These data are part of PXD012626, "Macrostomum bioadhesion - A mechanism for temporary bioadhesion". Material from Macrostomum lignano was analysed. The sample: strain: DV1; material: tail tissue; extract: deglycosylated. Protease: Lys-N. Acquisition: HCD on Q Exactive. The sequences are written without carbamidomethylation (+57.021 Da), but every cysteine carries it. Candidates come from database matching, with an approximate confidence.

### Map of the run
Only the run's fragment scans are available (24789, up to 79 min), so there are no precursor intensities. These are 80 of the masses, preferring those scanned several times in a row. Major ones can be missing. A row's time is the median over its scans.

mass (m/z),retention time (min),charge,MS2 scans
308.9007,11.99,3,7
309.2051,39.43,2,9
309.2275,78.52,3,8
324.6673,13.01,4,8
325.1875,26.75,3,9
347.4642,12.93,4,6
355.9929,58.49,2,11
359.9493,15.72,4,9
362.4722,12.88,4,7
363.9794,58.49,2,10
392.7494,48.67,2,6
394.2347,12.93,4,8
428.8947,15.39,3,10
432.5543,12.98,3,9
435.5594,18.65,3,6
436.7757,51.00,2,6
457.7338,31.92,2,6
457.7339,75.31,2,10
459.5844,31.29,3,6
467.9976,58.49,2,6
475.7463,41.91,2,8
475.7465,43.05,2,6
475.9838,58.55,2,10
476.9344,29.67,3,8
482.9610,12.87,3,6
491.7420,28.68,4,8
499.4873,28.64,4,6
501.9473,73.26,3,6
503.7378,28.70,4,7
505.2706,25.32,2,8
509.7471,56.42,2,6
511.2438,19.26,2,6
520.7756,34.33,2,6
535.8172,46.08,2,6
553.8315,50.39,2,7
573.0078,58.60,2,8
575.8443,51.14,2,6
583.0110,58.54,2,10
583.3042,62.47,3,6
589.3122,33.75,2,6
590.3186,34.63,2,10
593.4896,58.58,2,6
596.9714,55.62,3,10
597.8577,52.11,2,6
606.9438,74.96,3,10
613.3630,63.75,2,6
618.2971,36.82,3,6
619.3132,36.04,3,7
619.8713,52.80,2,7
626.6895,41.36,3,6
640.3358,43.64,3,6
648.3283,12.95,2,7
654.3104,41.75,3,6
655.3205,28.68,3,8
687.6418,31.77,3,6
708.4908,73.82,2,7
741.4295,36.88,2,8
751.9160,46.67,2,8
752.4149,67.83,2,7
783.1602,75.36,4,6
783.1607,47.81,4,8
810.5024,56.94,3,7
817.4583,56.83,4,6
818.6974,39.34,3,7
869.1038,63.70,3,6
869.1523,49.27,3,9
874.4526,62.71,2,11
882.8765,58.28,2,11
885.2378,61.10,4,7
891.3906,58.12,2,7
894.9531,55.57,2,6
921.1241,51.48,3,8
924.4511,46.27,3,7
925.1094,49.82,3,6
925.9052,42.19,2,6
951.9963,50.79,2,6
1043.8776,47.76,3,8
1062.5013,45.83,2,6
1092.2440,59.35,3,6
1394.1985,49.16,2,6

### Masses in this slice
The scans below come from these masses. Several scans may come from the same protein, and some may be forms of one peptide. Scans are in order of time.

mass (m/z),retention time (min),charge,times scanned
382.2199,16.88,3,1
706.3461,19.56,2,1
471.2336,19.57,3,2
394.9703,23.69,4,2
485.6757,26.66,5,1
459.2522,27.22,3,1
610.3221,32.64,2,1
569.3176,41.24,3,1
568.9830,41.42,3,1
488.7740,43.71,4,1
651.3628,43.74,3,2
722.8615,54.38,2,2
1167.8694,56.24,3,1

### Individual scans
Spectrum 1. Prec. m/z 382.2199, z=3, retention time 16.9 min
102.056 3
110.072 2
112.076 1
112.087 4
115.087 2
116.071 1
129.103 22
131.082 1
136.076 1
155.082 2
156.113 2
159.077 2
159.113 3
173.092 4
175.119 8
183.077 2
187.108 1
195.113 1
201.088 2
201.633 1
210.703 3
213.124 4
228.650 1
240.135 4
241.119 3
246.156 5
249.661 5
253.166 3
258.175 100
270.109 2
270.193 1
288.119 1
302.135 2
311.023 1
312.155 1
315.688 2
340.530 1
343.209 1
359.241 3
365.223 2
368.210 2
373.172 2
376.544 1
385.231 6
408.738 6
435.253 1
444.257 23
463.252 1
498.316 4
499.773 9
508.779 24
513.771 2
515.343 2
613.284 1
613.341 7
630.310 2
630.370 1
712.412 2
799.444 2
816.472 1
Rank 1: KEASVDIRAR, 0.99
Source protein: SH3 domain-containing protein (BOX15_Mlig018154g1, A0A267GU25)
Identified fragments: immonium E at 102.056; immonium R-NH3 at 112.087; AS-CO internal at 131.082; AS internal at 159.077; SV-CO internal at 159.113; EA-CO internal at 173.092; y1 at 175.119; EA-H2O internal at 183.077; SV internal at 187.108; EA internal at 201.088; y3^2 at 201.633; b2-H2O at 240.135; b2-NH3 at 241.119; y2 at 246.156; y4-NH3^2 at 249.661; y4^2 at 258.175; EAS-H2O internal at 270.109; IR internal at 270.193; EAS internal at 288.119; SVD internal at 302.135; b3-NH3 at 312.155; y5^2 at 315.688; y6^2 at 365.223; ASVD internal at 373.172; precursor-NH3^3 at 376.544; y3-NH3 at 385.231; y7^2 at 408.738; y8-H2O^2 at 435.253; y8^2 at 444.257; y4-NH3 at 498.316; y9-H2O^2 at 499.773; y9^2 at 508.779; y4 at 515.343; b6-NH3 at 613.284; y5-NH3 at 613.341; b6 at 630.310; y5 at 630.370; y6-NH3 at 712.412; y7-NH3 at 799.444; y7 at 816.472

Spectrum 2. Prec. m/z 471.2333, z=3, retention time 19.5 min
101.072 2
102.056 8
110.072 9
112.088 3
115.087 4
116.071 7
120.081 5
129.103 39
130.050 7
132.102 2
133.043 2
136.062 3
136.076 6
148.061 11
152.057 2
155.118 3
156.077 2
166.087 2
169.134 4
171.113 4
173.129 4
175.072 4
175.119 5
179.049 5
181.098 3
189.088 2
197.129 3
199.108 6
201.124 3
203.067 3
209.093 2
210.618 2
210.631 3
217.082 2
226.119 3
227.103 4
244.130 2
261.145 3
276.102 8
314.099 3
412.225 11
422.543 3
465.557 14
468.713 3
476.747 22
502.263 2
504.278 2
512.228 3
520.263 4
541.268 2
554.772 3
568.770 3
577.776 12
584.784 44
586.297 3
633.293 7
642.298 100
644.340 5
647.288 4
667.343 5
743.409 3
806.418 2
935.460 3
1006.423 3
Rank 1: KDSEERYRSLE, 0.99
Source protein: SH3 domain-containing protein (BOX15_Mlig018154g1, A0A267GU25)
Identified fragments: immonium E at 102.056; immonium R-NH3 at 112.088; y1-H2O at 130.050; immonium Y at 136.076; y1 at 148.061; b3^2 at 166.087; SL-CO internal at 173.129; DS-CO internal at 175.072; SE-CO internal at 189.088; SL internal at 201.124; DS internal at 203.067; SE internal at 217.082; b2-H2O at 226.119; b2-NH3 at 227.103; b2 at 244.130; y2 at 261.145; y6^2 at 412.225; precursor-NH3^3 at 465.557; y7^2 at 476.747; y4 at 504.278; y8^2 at 541.268; y9^2 at 584.784; y10-H2O^2 at 633.293; y10^2 at 642.298; y5 at 667.343; y6-NH3 at 806.418; y7-NH3 at 935.460

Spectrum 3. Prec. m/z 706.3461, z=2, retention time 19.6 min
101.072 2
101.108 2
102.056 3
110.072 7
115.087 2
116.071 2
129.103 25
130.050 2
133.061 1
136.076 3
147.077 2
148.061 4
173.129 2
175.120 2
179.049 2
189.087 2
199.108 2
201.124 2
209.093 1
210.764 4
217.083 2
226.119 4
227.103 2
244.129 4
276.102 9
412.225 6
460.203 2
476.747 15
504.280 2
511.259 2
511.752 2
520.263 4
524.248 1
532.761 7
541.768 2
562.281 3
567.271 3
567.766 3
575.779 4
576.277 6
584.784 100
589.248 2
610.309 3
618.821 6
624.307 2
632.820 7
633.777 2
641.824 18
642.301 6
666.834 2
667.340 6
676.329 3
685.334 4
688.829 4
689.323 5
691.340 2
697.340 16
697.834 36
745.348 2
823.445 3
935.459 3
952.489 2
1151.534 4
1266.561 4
The same neutral mass as scan 2, at another charge and at about the same time. Recurring here: scan 2's b2, y1, y4, y5, y6^2, y7^2, y9^2 and y10^2.
Rank 1: KDSEERYRSLE, 0.99
Source protein: SH3 domain-containing protein (BOX15_Mlig018154g1, A0A267GU25)
Identified fragments: a1 at 101.108; immonium E at 102.056; y1-H2O at 130.050; immonium Y at 136.076; y1 at 148.061; SL-CO internal at 173.129; SE-CO internal at 189.087; SL internal at 201.124; SE internal at 217.083; b2-H2O at 226.119; b2-NH3 at 227.103; b2 at 244.129; y6^2 at 412.225; b4 at 460.203; y7^2 at 476.747; y4 at 504.280; b8-NH3^2 at 524.248; b8^2 at 532.761; b9-H2O^2 at 567.271; b9-NH3^2 at 567.766; y9-H2O^2 at 575.779; b9^2 at 576.277; y9^2 at 584.784; b5 at 589.248; b10-NH3^2 at 624.307; b10^2 at 632.820; y10-NH3^2 at 633.777; y10^2 at 642.301; y5 at 667.340; precursor-H2O^2 at 697.340; precursor-NH3^2 at 697.834; b6 at 745.348; y6 at 823.445; y7-NH3 at 935.459; y7 at 952.489; b9 at 1151.534; y10-NH3 at 1266.561

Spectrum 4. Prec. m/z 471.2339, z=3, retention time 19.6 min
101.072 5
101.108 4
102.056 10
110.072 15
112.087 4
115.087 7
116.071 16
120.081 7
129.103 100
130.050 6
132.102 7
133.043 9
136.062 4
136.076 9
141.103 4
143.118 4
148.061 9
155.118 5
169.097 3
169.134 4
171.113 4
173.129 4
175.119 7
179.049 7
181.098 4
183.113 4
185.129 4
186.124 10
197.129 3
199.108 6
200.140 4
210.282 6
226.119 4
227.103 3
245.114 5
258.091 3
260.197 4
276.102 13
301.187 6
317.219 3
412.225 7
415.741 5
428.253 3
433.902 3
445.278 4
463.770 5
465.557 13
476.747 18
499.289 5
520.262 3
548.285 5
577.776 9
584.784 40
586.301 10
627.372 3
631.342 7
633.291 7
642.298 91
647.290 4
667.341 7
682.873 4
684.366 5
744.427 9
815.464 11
The same precursor as scan 2 and at about the same time. The peaks in common include scan 2's y1, y5, y6^2, y7^2, y9^2 and y10^2.
Rank 1: KDSEERYRSLE, 0.99
Source protein: SH3 domain-containing protein (BOX15_Mlig018154g1, A0A267GU25)
Identified fragments: a1 at 101.108; immonium E at 102.056; immonium R-NH3 at 112.087; y1-H2O at 130.050; immonium Y at 136.076; y1 at 148.061; b2-H2O at 226.119; b2-NH3 at 227.103; y6^2 at 412.225; precursor-NH3^3 at 465.557; y7^2 at 476.747; y9^2 at 584.784; y10-H2O^2 at 633.291; y10^2 at 642.298; y5 at 667.341

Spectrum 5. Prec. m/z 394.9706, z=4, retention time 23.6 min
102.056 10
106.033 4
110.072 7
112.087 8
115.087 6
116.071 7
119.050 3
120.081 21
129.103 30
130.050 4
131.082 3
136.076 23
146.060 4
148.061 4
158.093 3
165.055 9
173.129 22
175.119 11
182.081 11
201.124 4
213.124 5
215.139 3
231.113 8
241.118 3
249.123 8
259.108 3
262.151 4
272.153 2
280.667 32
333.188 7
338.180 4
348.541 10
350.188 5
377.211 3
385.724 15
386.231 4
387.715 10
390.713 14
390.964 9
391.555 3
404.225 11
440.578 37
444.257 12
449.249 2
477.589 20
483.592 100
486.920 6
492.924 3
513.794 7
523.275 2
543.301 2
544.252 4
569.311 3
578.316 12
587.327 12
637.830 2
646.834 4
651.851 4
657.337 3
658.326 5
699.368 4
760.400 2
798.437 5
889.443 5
Rank 1: KEFERLVDRAASR, 0.99
Source protein: DEK-C domain-containing protein (BOX15_Mlig024736g3, A0A267FSD7)
Identified fragments: immonium E at 102.056; immonium R-NH3 at 112.087; immonium F at 120.081; y1-NH3 at 158.093; y1 at 175.119; b2-NH3 at 241.118; y2 at 262.151; y5-NH3^2 at 272.153; y5^2 at 280.667; y3 at 333.188; y6^2 at 338.180; y9^3 at 348.541; y7^2 at 387.715; precursor-NH3^4 at 390.713; precursor-NH3^4 iso1 at 390.964; y10^3 at 391.555; y4 at 404.225; y11^3 at 440.578; y8^2 at 444.257; y12^3 at 483.592; y9-NH3^2 at 513.794; y5-NH3 at 543.301; b9-H2O^2 at 578.316; b9^2 at 587.327; y11-NH3^2 at 651.851; y6-H2O at 657.337; y6-NH3 at 658.326

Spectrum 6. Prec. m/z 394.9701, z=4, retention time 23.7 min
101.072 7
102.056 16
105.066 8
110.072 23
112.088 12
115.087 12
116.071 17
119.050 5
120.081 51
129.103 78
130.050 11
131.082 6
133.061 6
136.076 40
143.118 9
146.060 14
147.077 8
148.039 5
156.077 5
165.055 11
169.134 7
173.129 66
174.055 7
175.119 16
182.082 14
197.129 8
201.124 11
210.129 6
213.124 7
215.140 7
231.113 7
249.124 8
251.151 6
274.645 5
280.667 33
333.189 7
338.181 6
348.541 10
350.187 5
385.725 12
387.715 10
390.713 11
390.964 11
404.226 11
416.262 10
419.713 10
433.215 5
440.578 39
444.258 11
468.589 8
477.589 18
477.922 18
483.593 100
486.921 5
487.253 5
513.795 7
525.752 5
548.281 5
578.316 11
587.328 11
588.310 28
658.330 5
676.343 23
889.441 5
Same precursor as scan 5 and at about the same time. Shared peaks include that scan's y4, y5^2, y6^2, y7^2, y8^2, y9^3, y11^3 and y12^3.
Rank 1: KEFERLVDRAASR, 0.99
Source protein: DEK-C domain-containing protein (BOX15_Mlig024736g3, A0A267FSD7)
Identified fragments: immonium E at 102.056; immonium R-NH3 at 112.088; immonium F at 120.081; y1 at 175.119; y5^2 at 280.667; y3 at 333.189; y6^2 at 338.181; y9^3 at 348.541; y7^2 at 387.715; precursor-NH3^4 at 390.713; precursor-NH3^4 iso1 at 390.964; y4 at 404.226; y11^3 at 440.578; y8^2 at 444.258; y12^3 at 483.593; y9-NH3^2 at 513.795; b9-H2O^2 at 578.316; b9^2 at 587.328; y6-NH3 at 658.330

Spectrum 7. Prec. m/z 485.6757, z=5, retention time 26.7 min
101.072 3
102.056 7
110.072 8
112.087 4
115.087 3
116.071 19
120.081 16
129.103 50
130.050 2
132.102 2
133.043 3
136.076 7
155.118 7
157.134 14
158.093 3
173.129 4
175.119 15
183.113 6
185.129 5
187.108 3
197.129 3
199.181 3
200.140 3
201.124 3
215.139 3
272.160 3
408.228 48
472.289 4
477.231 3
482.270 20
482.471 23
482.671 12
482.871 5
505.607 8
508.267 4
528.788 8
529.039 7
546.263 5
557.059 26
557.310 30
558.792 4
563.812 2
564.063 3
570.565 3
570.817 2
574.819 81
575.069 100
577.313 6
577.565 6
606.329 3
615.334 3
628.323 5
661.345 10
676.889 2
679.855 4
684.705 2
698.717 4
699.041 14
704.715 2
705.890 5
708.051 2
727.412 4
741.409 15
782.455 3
Rank 1: KAIIVNRDRELTAELRNQER, 0.99
Source protein: SH3 domain-containing protein (BOX15_Mlig018154g1, A0A267GU25)
Identified fragments: immonium Q at 101.072; immonium E at 102.056; immonium R-NH3 at 112.087; y1-NH3 at 158.093; y1 at 175.119; b2-NH3 at 183.113; b2 at 200.140; y6^2 at 408.228; precursor-NH3^5 at 482.270; precursor-NH3^5 iso1 at 482.471; precursor-NH3^5 iso2 at 482.671; precursor-NH3^5 iso3 at 482.871; y12^3 at 505.607; y8^2 at 508.267; y4 at 546.263; y9^2 at 558.792; y10-H2O^2 at 606.329; y10^2 at 615.334; y11^2 at 679.855; y17^3 at 704.715

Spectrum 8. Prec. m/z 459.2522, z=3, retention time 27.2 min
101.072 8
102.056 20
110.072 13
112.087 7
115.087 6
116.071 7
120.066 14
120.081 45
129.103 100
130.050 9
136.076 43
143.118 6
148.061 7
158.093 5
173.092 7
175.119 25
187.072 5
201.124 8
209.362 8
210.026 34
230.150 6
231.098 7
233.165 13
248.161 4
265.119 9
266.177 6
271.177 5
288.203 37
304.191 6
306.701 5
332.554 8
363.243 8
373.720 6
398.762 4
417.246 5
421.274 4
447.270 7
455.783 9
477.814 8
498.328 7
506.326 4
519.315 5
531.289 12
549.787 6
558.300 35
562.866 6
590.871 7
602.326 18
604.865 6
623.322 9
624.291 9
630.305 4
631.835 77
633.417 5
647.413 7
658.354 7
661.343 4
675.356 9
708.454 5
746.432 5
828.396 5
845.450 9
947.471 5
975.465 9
Rank 1: IFNRSGVANEIR, 0.99
Source protein: DEK-C domain-containing protein (BOX15_Mlig024736g3, A0A267FSD7)
Identified fragments: immonium E at 102.056; immonium R-NH3 at 112.087; immonium F at 120.081; y1-NH3 at 158.093; y1 at 175.119; a2 at 233.165; y2-NH3 at 271.177; y2 at 288.203; y3 at 417.246; y4 at 531.289; y10-NH3^2 at 549.787; y10^2 at 558.300; y5 at 602.326; y11-NH3^2 at 623.322; y11^2 at 631.835; b6 at 675.356

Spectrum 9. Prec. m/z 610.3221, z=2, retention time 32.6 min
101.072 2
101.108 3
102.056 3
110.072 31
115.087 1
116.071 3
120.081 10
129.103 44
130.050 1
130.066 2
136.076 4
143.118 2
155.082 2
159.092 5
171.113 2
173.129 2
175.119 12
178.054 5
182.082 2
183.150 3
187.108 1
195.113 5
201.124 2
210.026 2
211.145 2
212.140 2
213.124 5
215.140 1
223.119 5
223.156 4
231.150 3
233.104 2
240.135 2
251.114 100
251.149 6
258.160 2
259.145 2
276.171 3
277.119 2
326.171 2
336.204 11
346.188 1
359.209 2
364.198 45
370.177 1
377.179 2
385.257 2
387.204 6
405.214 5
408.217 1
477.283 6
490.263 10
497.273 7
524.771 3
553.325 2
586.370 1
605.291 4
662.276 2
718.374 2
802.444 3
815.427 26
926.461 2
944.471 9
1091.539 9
Rank 1: KFEPIDISDR, 0.99
Source protein: DEK-C domain-containing protein (BOX15_Mlig024736g3, A0A267FSD7)
Identified fragments: a1 at 101.108; immonium E at 102.056; immonium F at 120.081; y1 at 175.119; b2-H2O at 258.160; b2-NH3 at 259.145; b2 at 276.171; PID internal at 326.171; y3 at 377.179; b3-H2O at 387.204; b3 at 405.214; y7^2 at 408.217; y4 at 490.263; y5 at 605.291; y6 at 718.374; y7 at 815.427; y8-H2O at 926.461; y8 at 944.471; y9 at 1091.539

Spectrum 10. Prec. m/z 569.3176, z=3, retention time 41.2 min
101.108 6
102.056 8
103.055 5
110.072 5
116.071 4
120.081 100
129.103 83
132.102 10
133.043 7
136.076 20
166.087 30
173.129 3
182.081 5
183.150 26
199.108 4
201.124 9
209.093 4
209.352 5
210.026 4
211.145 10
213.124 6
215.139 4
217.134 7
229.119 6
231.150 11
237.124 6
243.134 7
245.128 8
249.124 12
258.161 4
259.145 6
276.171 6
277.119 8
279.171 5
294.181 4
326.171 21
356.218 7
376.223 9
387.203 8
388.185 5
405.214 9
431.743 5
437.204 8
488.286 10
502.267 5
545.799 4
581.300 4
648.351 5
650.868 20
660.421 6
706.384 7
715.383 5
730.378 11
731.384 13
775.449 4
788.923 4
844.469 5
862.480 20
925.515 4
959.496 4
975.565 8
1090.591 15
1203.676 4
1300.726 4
Rank 1: KFEPIDISDRKPFI as its M+1 isotope, 0.99
Source protein: DEK-C domain-containing protein (BOX15_Mlig024736g3, A0A267FSD7)
Identified fragments: a1 at 101.108; immonium E at 102.056; immonium F at 120.081; y1 at 132.102; IS-CO internal at 173.129; PI-CO internal at 183.150; IS internal at 201.124; PI internal at 211.145; PF-CO internal at 217.134; ID internal at 229.119; PF internal at 245.128; FE-CO internal at 249.124; b2-H2O at 258.161; b2-NH3 at 259.145; b2 at 276.171; FE internal at 277.119; y2 at 279.171; PID internal at 326.171; y3 at 376.223; b3-H2O at 387.203; b3-NH3 at 388.185; b3 at 405.214; y7^2 at 431.743; y8^2 at 488.286; b4 at 502.267; y9^2 at 545.799; y11^2 at 650.868; y5 at 660.421; y12-H2O^2 at 706.384; y12^2 at 715.383; b6 at 730.378; b6 iso1 at 731.384; y6 at 775.449; y13^2 at 788.923; y7-H2O at 844.469; y7 at 862.480; y8 at 975.565; y9 at 1090.591; y10 at 1203.676; y11 at 1300.726

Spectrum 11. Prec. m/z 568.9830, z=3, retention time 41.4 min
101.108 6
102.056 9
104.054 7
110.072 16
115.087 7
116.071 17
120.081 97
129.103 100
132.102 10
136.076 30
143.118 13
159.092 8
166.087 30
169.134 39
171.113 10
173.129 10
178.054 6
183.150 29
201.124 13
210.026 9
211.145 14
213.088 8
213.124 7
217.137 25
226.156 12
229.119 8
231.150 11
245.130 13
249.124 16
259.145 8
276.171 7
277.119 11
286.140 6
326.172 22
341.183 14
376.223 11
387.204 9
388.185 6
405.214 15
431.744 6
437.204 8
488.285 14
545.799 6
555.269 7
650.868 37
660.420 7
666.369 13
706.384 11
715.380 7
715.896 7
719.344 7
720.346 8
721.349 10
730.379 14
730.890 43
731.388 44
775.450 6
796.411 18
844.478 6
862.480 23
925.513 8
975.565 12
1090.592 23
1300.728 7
Against scan 9, this peptide measures about 485.30 Da heavier. Recurring here: that scan's b2 and b3. Moved by the same mass: that scan's y1 to 660.420 (y5 here), y3 to 862.480 (y7 here), y4 to 975.565 (y8 here), y5 to 1090.592 (y9 here), y7 to 1300.728 (y11 here).
Rank 1: KFEPIDISDRKPFI, 0.99
Source protein: DEK-C domain-containing protein (BOX15_Mlig024736g3, A0A267FSD7)
Identified fragments: a1 at 101.108; immonium E at 102.056; immonium F at 120.081; y1 at 132.102; b2-NH3 at 259.145; b2 at 276.171; PID internal at 326.172; y3 at 376.223; b3-H2O at 387.204; b3-NH3 at 388.185; b3 at 405.214; y7^2 at 431.744; y8^2 at 488.285; y9^2 at 545.799; y11^2 at 650.868; y5 at 660.420; y12-H2O^2 at 706.384; b6 at 730.379; y6 at 775.450; y7 at 862.480; y8 at 975.565; y9 at 1090.592; y11 at 1300.728

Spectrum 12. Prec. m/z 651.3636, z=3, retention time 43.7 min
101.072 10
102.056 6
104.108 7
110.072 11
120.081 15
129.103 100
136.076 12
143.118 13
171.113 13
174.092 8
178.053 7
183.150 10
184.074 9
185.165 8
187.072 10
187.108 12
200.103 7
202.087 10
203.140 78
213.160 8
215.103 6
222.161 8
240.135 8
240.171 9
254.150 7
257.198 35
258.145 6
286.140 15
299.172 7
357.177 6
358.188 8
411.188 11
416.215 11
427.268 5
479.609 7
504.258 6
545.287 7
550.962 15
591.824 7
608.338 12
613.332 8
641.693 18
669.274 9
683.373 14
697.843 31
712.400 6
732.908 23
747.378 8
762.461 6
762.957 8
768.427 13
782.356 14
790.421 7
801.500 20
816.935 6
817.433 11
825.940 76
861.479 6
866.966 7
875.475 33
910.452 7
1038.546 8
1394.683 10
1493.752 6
Rank 1: KKPPTDEEIKQAVADVLA, 0.90
Source protein: DEK-C domain-containing protein (BOX15_Mlig024736g3, A0A267FSD7)
Identified fragments: immonium Q at 101.072; immonium E at 102.056; b2^2 at 129.103; AV-CO internal at 143.118; AV internal at 171.113; VL-CO internal at 185.165; AD internal at 187.072; DV-CO internal at 187.108; QA internal at 200.103; y2 at 203.140; VL internal at 213.160; DV internal at 215.103; b2-NH3 at 240.171; b2 at 257.198; VAD internal at 286.140; QAV internal at 299.172; AVAD internal at 357.177; PPTD internal at 411.188; KQAV internal at 427.268; PPTDEE internal at 669.274; b12^2 at 683.373; b13^2 at 732.908; b14^2 at 768.427; b15-H2O^2 at 816.935; b15-NH3^2 at 817.433; b15^2 at 825.940; b16-NH3^2 at 866.966; b16^2 at 875.475; b9 at 1038.546

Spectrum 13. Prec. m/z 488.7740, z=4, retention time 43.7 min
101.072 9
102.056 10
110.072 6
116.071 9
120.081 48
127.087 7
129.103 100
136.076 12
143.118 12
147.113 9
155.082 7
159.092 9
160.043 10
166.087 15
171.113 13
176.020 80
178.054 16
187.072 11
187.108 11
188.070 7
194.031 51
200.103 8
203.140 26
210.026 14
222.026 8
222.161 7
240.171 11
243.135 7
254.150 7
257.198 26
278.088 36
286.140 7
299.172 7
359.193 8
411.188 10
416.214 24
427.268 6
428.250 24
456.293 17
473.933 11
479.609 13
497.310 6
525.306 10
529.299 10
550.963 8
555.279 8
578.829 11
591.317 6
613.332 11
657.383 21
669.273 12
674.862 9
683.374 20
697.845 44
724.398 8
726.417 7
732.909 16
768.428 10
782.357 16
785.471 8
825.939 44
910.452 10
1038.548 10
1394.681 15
The same neutral mass as scan 12, in a different charge state and at about the same time. Recurring here: that scan's b2, b2^2, b9, b12^2, b13^2, b14^2, b15^2 and y2.
Rank 1: KKPPTDEEIKQAVADVLA, 0.90
Source protein: DEK-C domain-containing protein (BOX15_Mlig024736g3, A0A267FSD7)
Identified fragments: immonium Q at 101.072; immonium E at 102.056; b2^2 at 129.103; y2 at 203.140; b2-NH3 at 240.171; b2 at 257.198; VAD internal at 286.140; QAV internal at 299.172; PPTD internal at 411.188; KQAV internal at 427.268; b15^3 at 550.963; y11^2 at 578.829; PPTDEE internal at 669.273; b12-NH3^2 at 674.862; b12^2 at 683.374; b13-NH3^2 at 724.398; b13^2 at 732.909; b14^2 at 768.428; b15^2 at 825.939; b9 at 1038.548

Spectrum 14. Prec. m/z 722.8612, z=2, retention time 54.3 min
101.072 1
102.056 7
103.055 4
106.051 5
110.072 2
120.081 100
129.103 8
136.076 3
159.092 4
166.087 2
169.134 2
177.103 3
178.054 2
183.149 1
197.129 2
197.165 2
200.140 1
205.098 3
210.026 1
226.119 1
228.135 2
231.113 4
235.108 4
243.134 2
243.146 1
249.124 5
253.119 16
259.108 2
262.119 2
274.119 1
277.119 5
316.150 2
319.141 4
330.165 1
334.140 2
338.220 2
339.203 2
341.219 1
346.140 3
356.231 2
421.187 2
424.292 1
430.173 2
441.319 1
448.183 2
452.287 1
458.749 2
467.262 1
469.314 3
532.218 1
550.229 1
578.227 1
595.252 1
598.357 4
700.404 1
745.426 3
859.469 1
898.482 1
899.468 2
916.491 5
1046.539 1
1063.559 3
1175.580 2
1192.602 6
Rank 1: KNLLEFNGFEFS, 0.99
Source protein: DEK-C domain-containing protein (BOX15_Mlig024736g3, A0A267FSD7)
Identified fragments: immonium E at 102.056; y1 at 106.051; immonium F at 120.081; GF-CO internal at 177.103; NL-CO internal at 200.140; GF internal at 205.098; b2-NH3 at 226.119; NL internal at 228.135; y2-H2O at 235.108; LE internal at 243.134; b2 at 243.146; EF-CO internal at 249.124; y2 at 253.119; EF-H2O internal at 259.108; FN internal at 262.119; EF internal at 277.119; FNG internal at 319.141; GFE internal at 334.140; b3-H2O at 338.220; b3-NH3 at 339.203; NLL internal at 341.219; b3 at 356.231; a4 at 441.319; EFNG internal at 448.183; b4-NH3 at 452.287; b8^2 at 458.749; b4 at 469.314; b5 at 598.357; b6 at 745.426; b7 at 859.469; b8-H2O at 898.482; b8-NH3 at 899.468; b8 at 916.491; b9-NH3 at 1046.539; b9 at 1063.559; b10-NH3 at 1175.580; b10 at 1192.602

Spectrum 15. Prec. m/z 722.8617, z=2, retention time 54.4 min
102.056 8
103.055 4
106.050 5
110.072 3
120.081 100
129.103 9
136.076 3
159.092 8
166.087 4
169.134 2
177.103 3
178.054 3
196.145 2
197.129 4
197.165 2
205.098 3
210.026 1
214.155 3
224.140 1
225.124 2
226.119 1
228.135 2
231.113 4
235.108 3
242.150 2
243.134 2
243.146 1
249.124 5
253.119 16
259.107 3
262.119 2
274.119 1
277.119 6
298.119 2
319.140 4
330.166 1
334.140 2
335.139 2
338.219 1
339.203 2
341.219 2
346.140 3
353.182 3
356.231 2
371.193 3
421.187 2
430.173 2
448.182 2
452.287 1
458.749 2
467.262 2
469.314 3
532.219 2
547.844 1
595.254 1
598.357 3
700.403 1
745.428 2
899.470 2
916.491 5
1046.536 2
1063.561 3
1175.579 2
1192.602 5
The same precursor as scan 14 and at about the same time. The peaks in common include scan 14's b5, b6, b8, b8^2, b9, b10, y1 and y2.
Rank 1: KNLLEFNGFEFS, 0.99
Source protein: DEK-C domain-containing protein (BOX15_Mlig024736g3, A0A267FSD7)
Identified fragments: immonium E at 102.056; y1 at 106.050; immonium F at 120.081; GF-CO internal at 177.103; GF internal at 205.098; LE-H2O internal at 225.124; b2-NH3 at 226.119; NL internal at 228.135; y2-H2O at 235.108; LE internal at 243.134; b2 at 243.146; EF-CO internal at 249.124; y2 at 253.119; EF-H2O internal at 259.107; FN internal at 262.119; EF internal at 277.119; FNG internal at 319.140; GFE internal at 334.140; b3-H2O at 338.219; b3-NH3 at 339.203; NLL internal at 341.219; b3 at 356.231; EFNG internal at 448.182; b4-NH3 at 452.287; b8^2 at 458.749; b4 at 469.314; b5 at 598.357; b6 at 745.428; b8-NH3 at 899.470; b8 at 916.491; b9-NH3 at 1046.536; b9 at 1063.561; b10-NH3 at 1175.579; b10 at 1192.602

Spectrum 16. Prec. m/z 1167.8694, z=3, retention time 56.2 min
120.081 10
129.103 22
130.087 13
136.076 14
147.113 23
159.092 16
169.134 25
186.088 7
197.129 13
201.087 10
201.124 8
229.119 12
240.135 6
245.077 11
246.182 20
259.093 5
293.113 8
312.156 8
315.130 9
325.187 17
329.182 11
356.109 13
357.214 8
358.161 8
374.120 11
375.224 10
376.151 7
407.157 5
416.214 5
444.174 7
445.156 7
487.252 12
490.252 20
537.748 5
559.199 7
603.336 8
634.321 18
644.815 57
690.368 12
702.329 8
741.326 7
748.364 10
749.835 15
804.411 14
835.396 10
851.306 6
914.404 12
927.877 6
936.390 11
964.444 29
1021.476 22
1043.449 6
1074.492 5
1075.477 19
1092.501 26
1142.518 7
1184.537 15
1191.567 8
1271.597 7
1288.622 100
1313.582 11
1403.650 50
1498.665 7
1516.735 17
Rank 1: KEASAFNSWYENAEEDLLDPVQCNSLDEVK as its M+1 isotope, 0.99
Source protein: SH3 domain-containing protein (BOX15_Mlig018154g1, A0A267GU25)
Identified fragments: immonium F at 120.081; y1-H2O at 129.103; y1-NH3 at 130.087; immonium Y at 136.076; y1 at 147.113; immonium W at 159.092; PV-CO internal at 169.134; NA internal at 186.088; PV internal at 197.129; EA internal at 201.087; SL internal at 201.124; DL internal at 229.119; b2-H2O at 240.135; ED internal at 245.077; y2 at 246.182; EE internal at 259.093; YE internal at 293.113; b3-NH3 at 312.156; ENA internal at 315.130; PVQ internal at 325.187; b3 at 329.182; EED-H2O internal at 356.109; y3-H2O at 357.214; EDL internal at 358.161; EED internal at 374.120; y3 at 375.224; YEN internal at 407.157; b4 at 416.214; ENAE internal at 444.174; AEED internal at 445.156; b5 at 487.252; y4 at 490.252; y9-H2O^2 at 537.748; y5 at 603.336; b6 at 634.321; y11^2 at 644.815; y6 at 690.368; y12^2 at 702.329; b13-NH3^2 at 741.326; b7 at 748.364; b13^2 at 749.835; y7 at 804.411; b8 at 835.396; b16-NH3^2 at 927.877; b16^2 at 936.390; y8 at 964.444; b9 at 1021.476; y9-H2O at 1074.492; y9-NH3 at 1075.477; y9 at 1092.501; b10 at 1184.537; y10 at 1191.567; y11-NH3 at 1271.597; y11 at 1288.622; b11 at 1313.582; y12 at 1403.650; b13 at 1498.665; y13 at 1516.735

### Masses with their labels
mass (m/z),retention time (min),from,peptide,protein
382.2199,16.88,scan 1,KEASVDIRAR,SH3 domain-containing protein (A0A267GU25)
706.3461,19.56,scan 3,KDSEERYRSLE,SH3 domain-containing protein (A0A267GU25)
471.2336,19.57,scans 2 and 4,KDSEERYRSLE,SH3 domain-containing protein (A0A267GU25)
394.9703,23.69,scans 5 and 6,KEFERLVDRAASR,DEK-C domain-containing protein (A0A267FSD7)
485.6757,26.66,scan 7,KAIIVNRDRELTAELRNQER,SH3 domain-containing protein (A0A267GU25)
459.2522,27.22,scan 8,IFNRSGVANEIR,DEK-C domain-containing protein (A0A267FSD7)
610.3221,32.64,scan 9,KFEPIDISDR,DEK-C domain-containing protein (A0A267FSD7)
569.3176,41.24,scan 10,KFEPIDISDRKPFI as its M+1 isotope,DEK-C domain-containing protein (A0A267FSD7)
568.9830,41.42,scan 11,KFEPIDISDRKPFI,DEK-C domain-containing protein (A0A267FSD7)
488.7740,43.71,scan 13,KKPPTDEEIKQAVADVLA,DEK-C domain-containing protein (A0A267FSD7)
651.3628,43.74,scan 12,KKPPTDEEIKQAVADVLA,DEK-C domain-containing protein (A0A267FSD7)
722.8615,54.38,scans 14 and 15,KNLLEFNGFEFS,DEK-C domain-containing protein (A0A267FSD7)
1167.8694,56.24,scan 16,KEASAFNSWYENAEEDLLDPVQCNSLDEVK as its M+1 isotope,SH3 domain-containing protein (A0A267GU25)

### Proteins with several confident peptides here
- Scans 1, 2, 3, 4, 7 and 16: 4 peptides of SH3 domain-containing protein (BOX15_Mlig018154g1, A0A267GU25). These scans cover residues 2046-2075, 2089-2099, 2131-2150 and 2195-2204 of its 2416 residues.
- Scans 5, 6, 8, 9, 10, 11, 12, 13, 14 and 15: 6 peptides of DEK-C domain-containing protein (BOX15_Mlig024736g3, A0A267FSD7). These scans cover residues 162-185, 189-201, 398-415 and 434-447 of its 455 residues.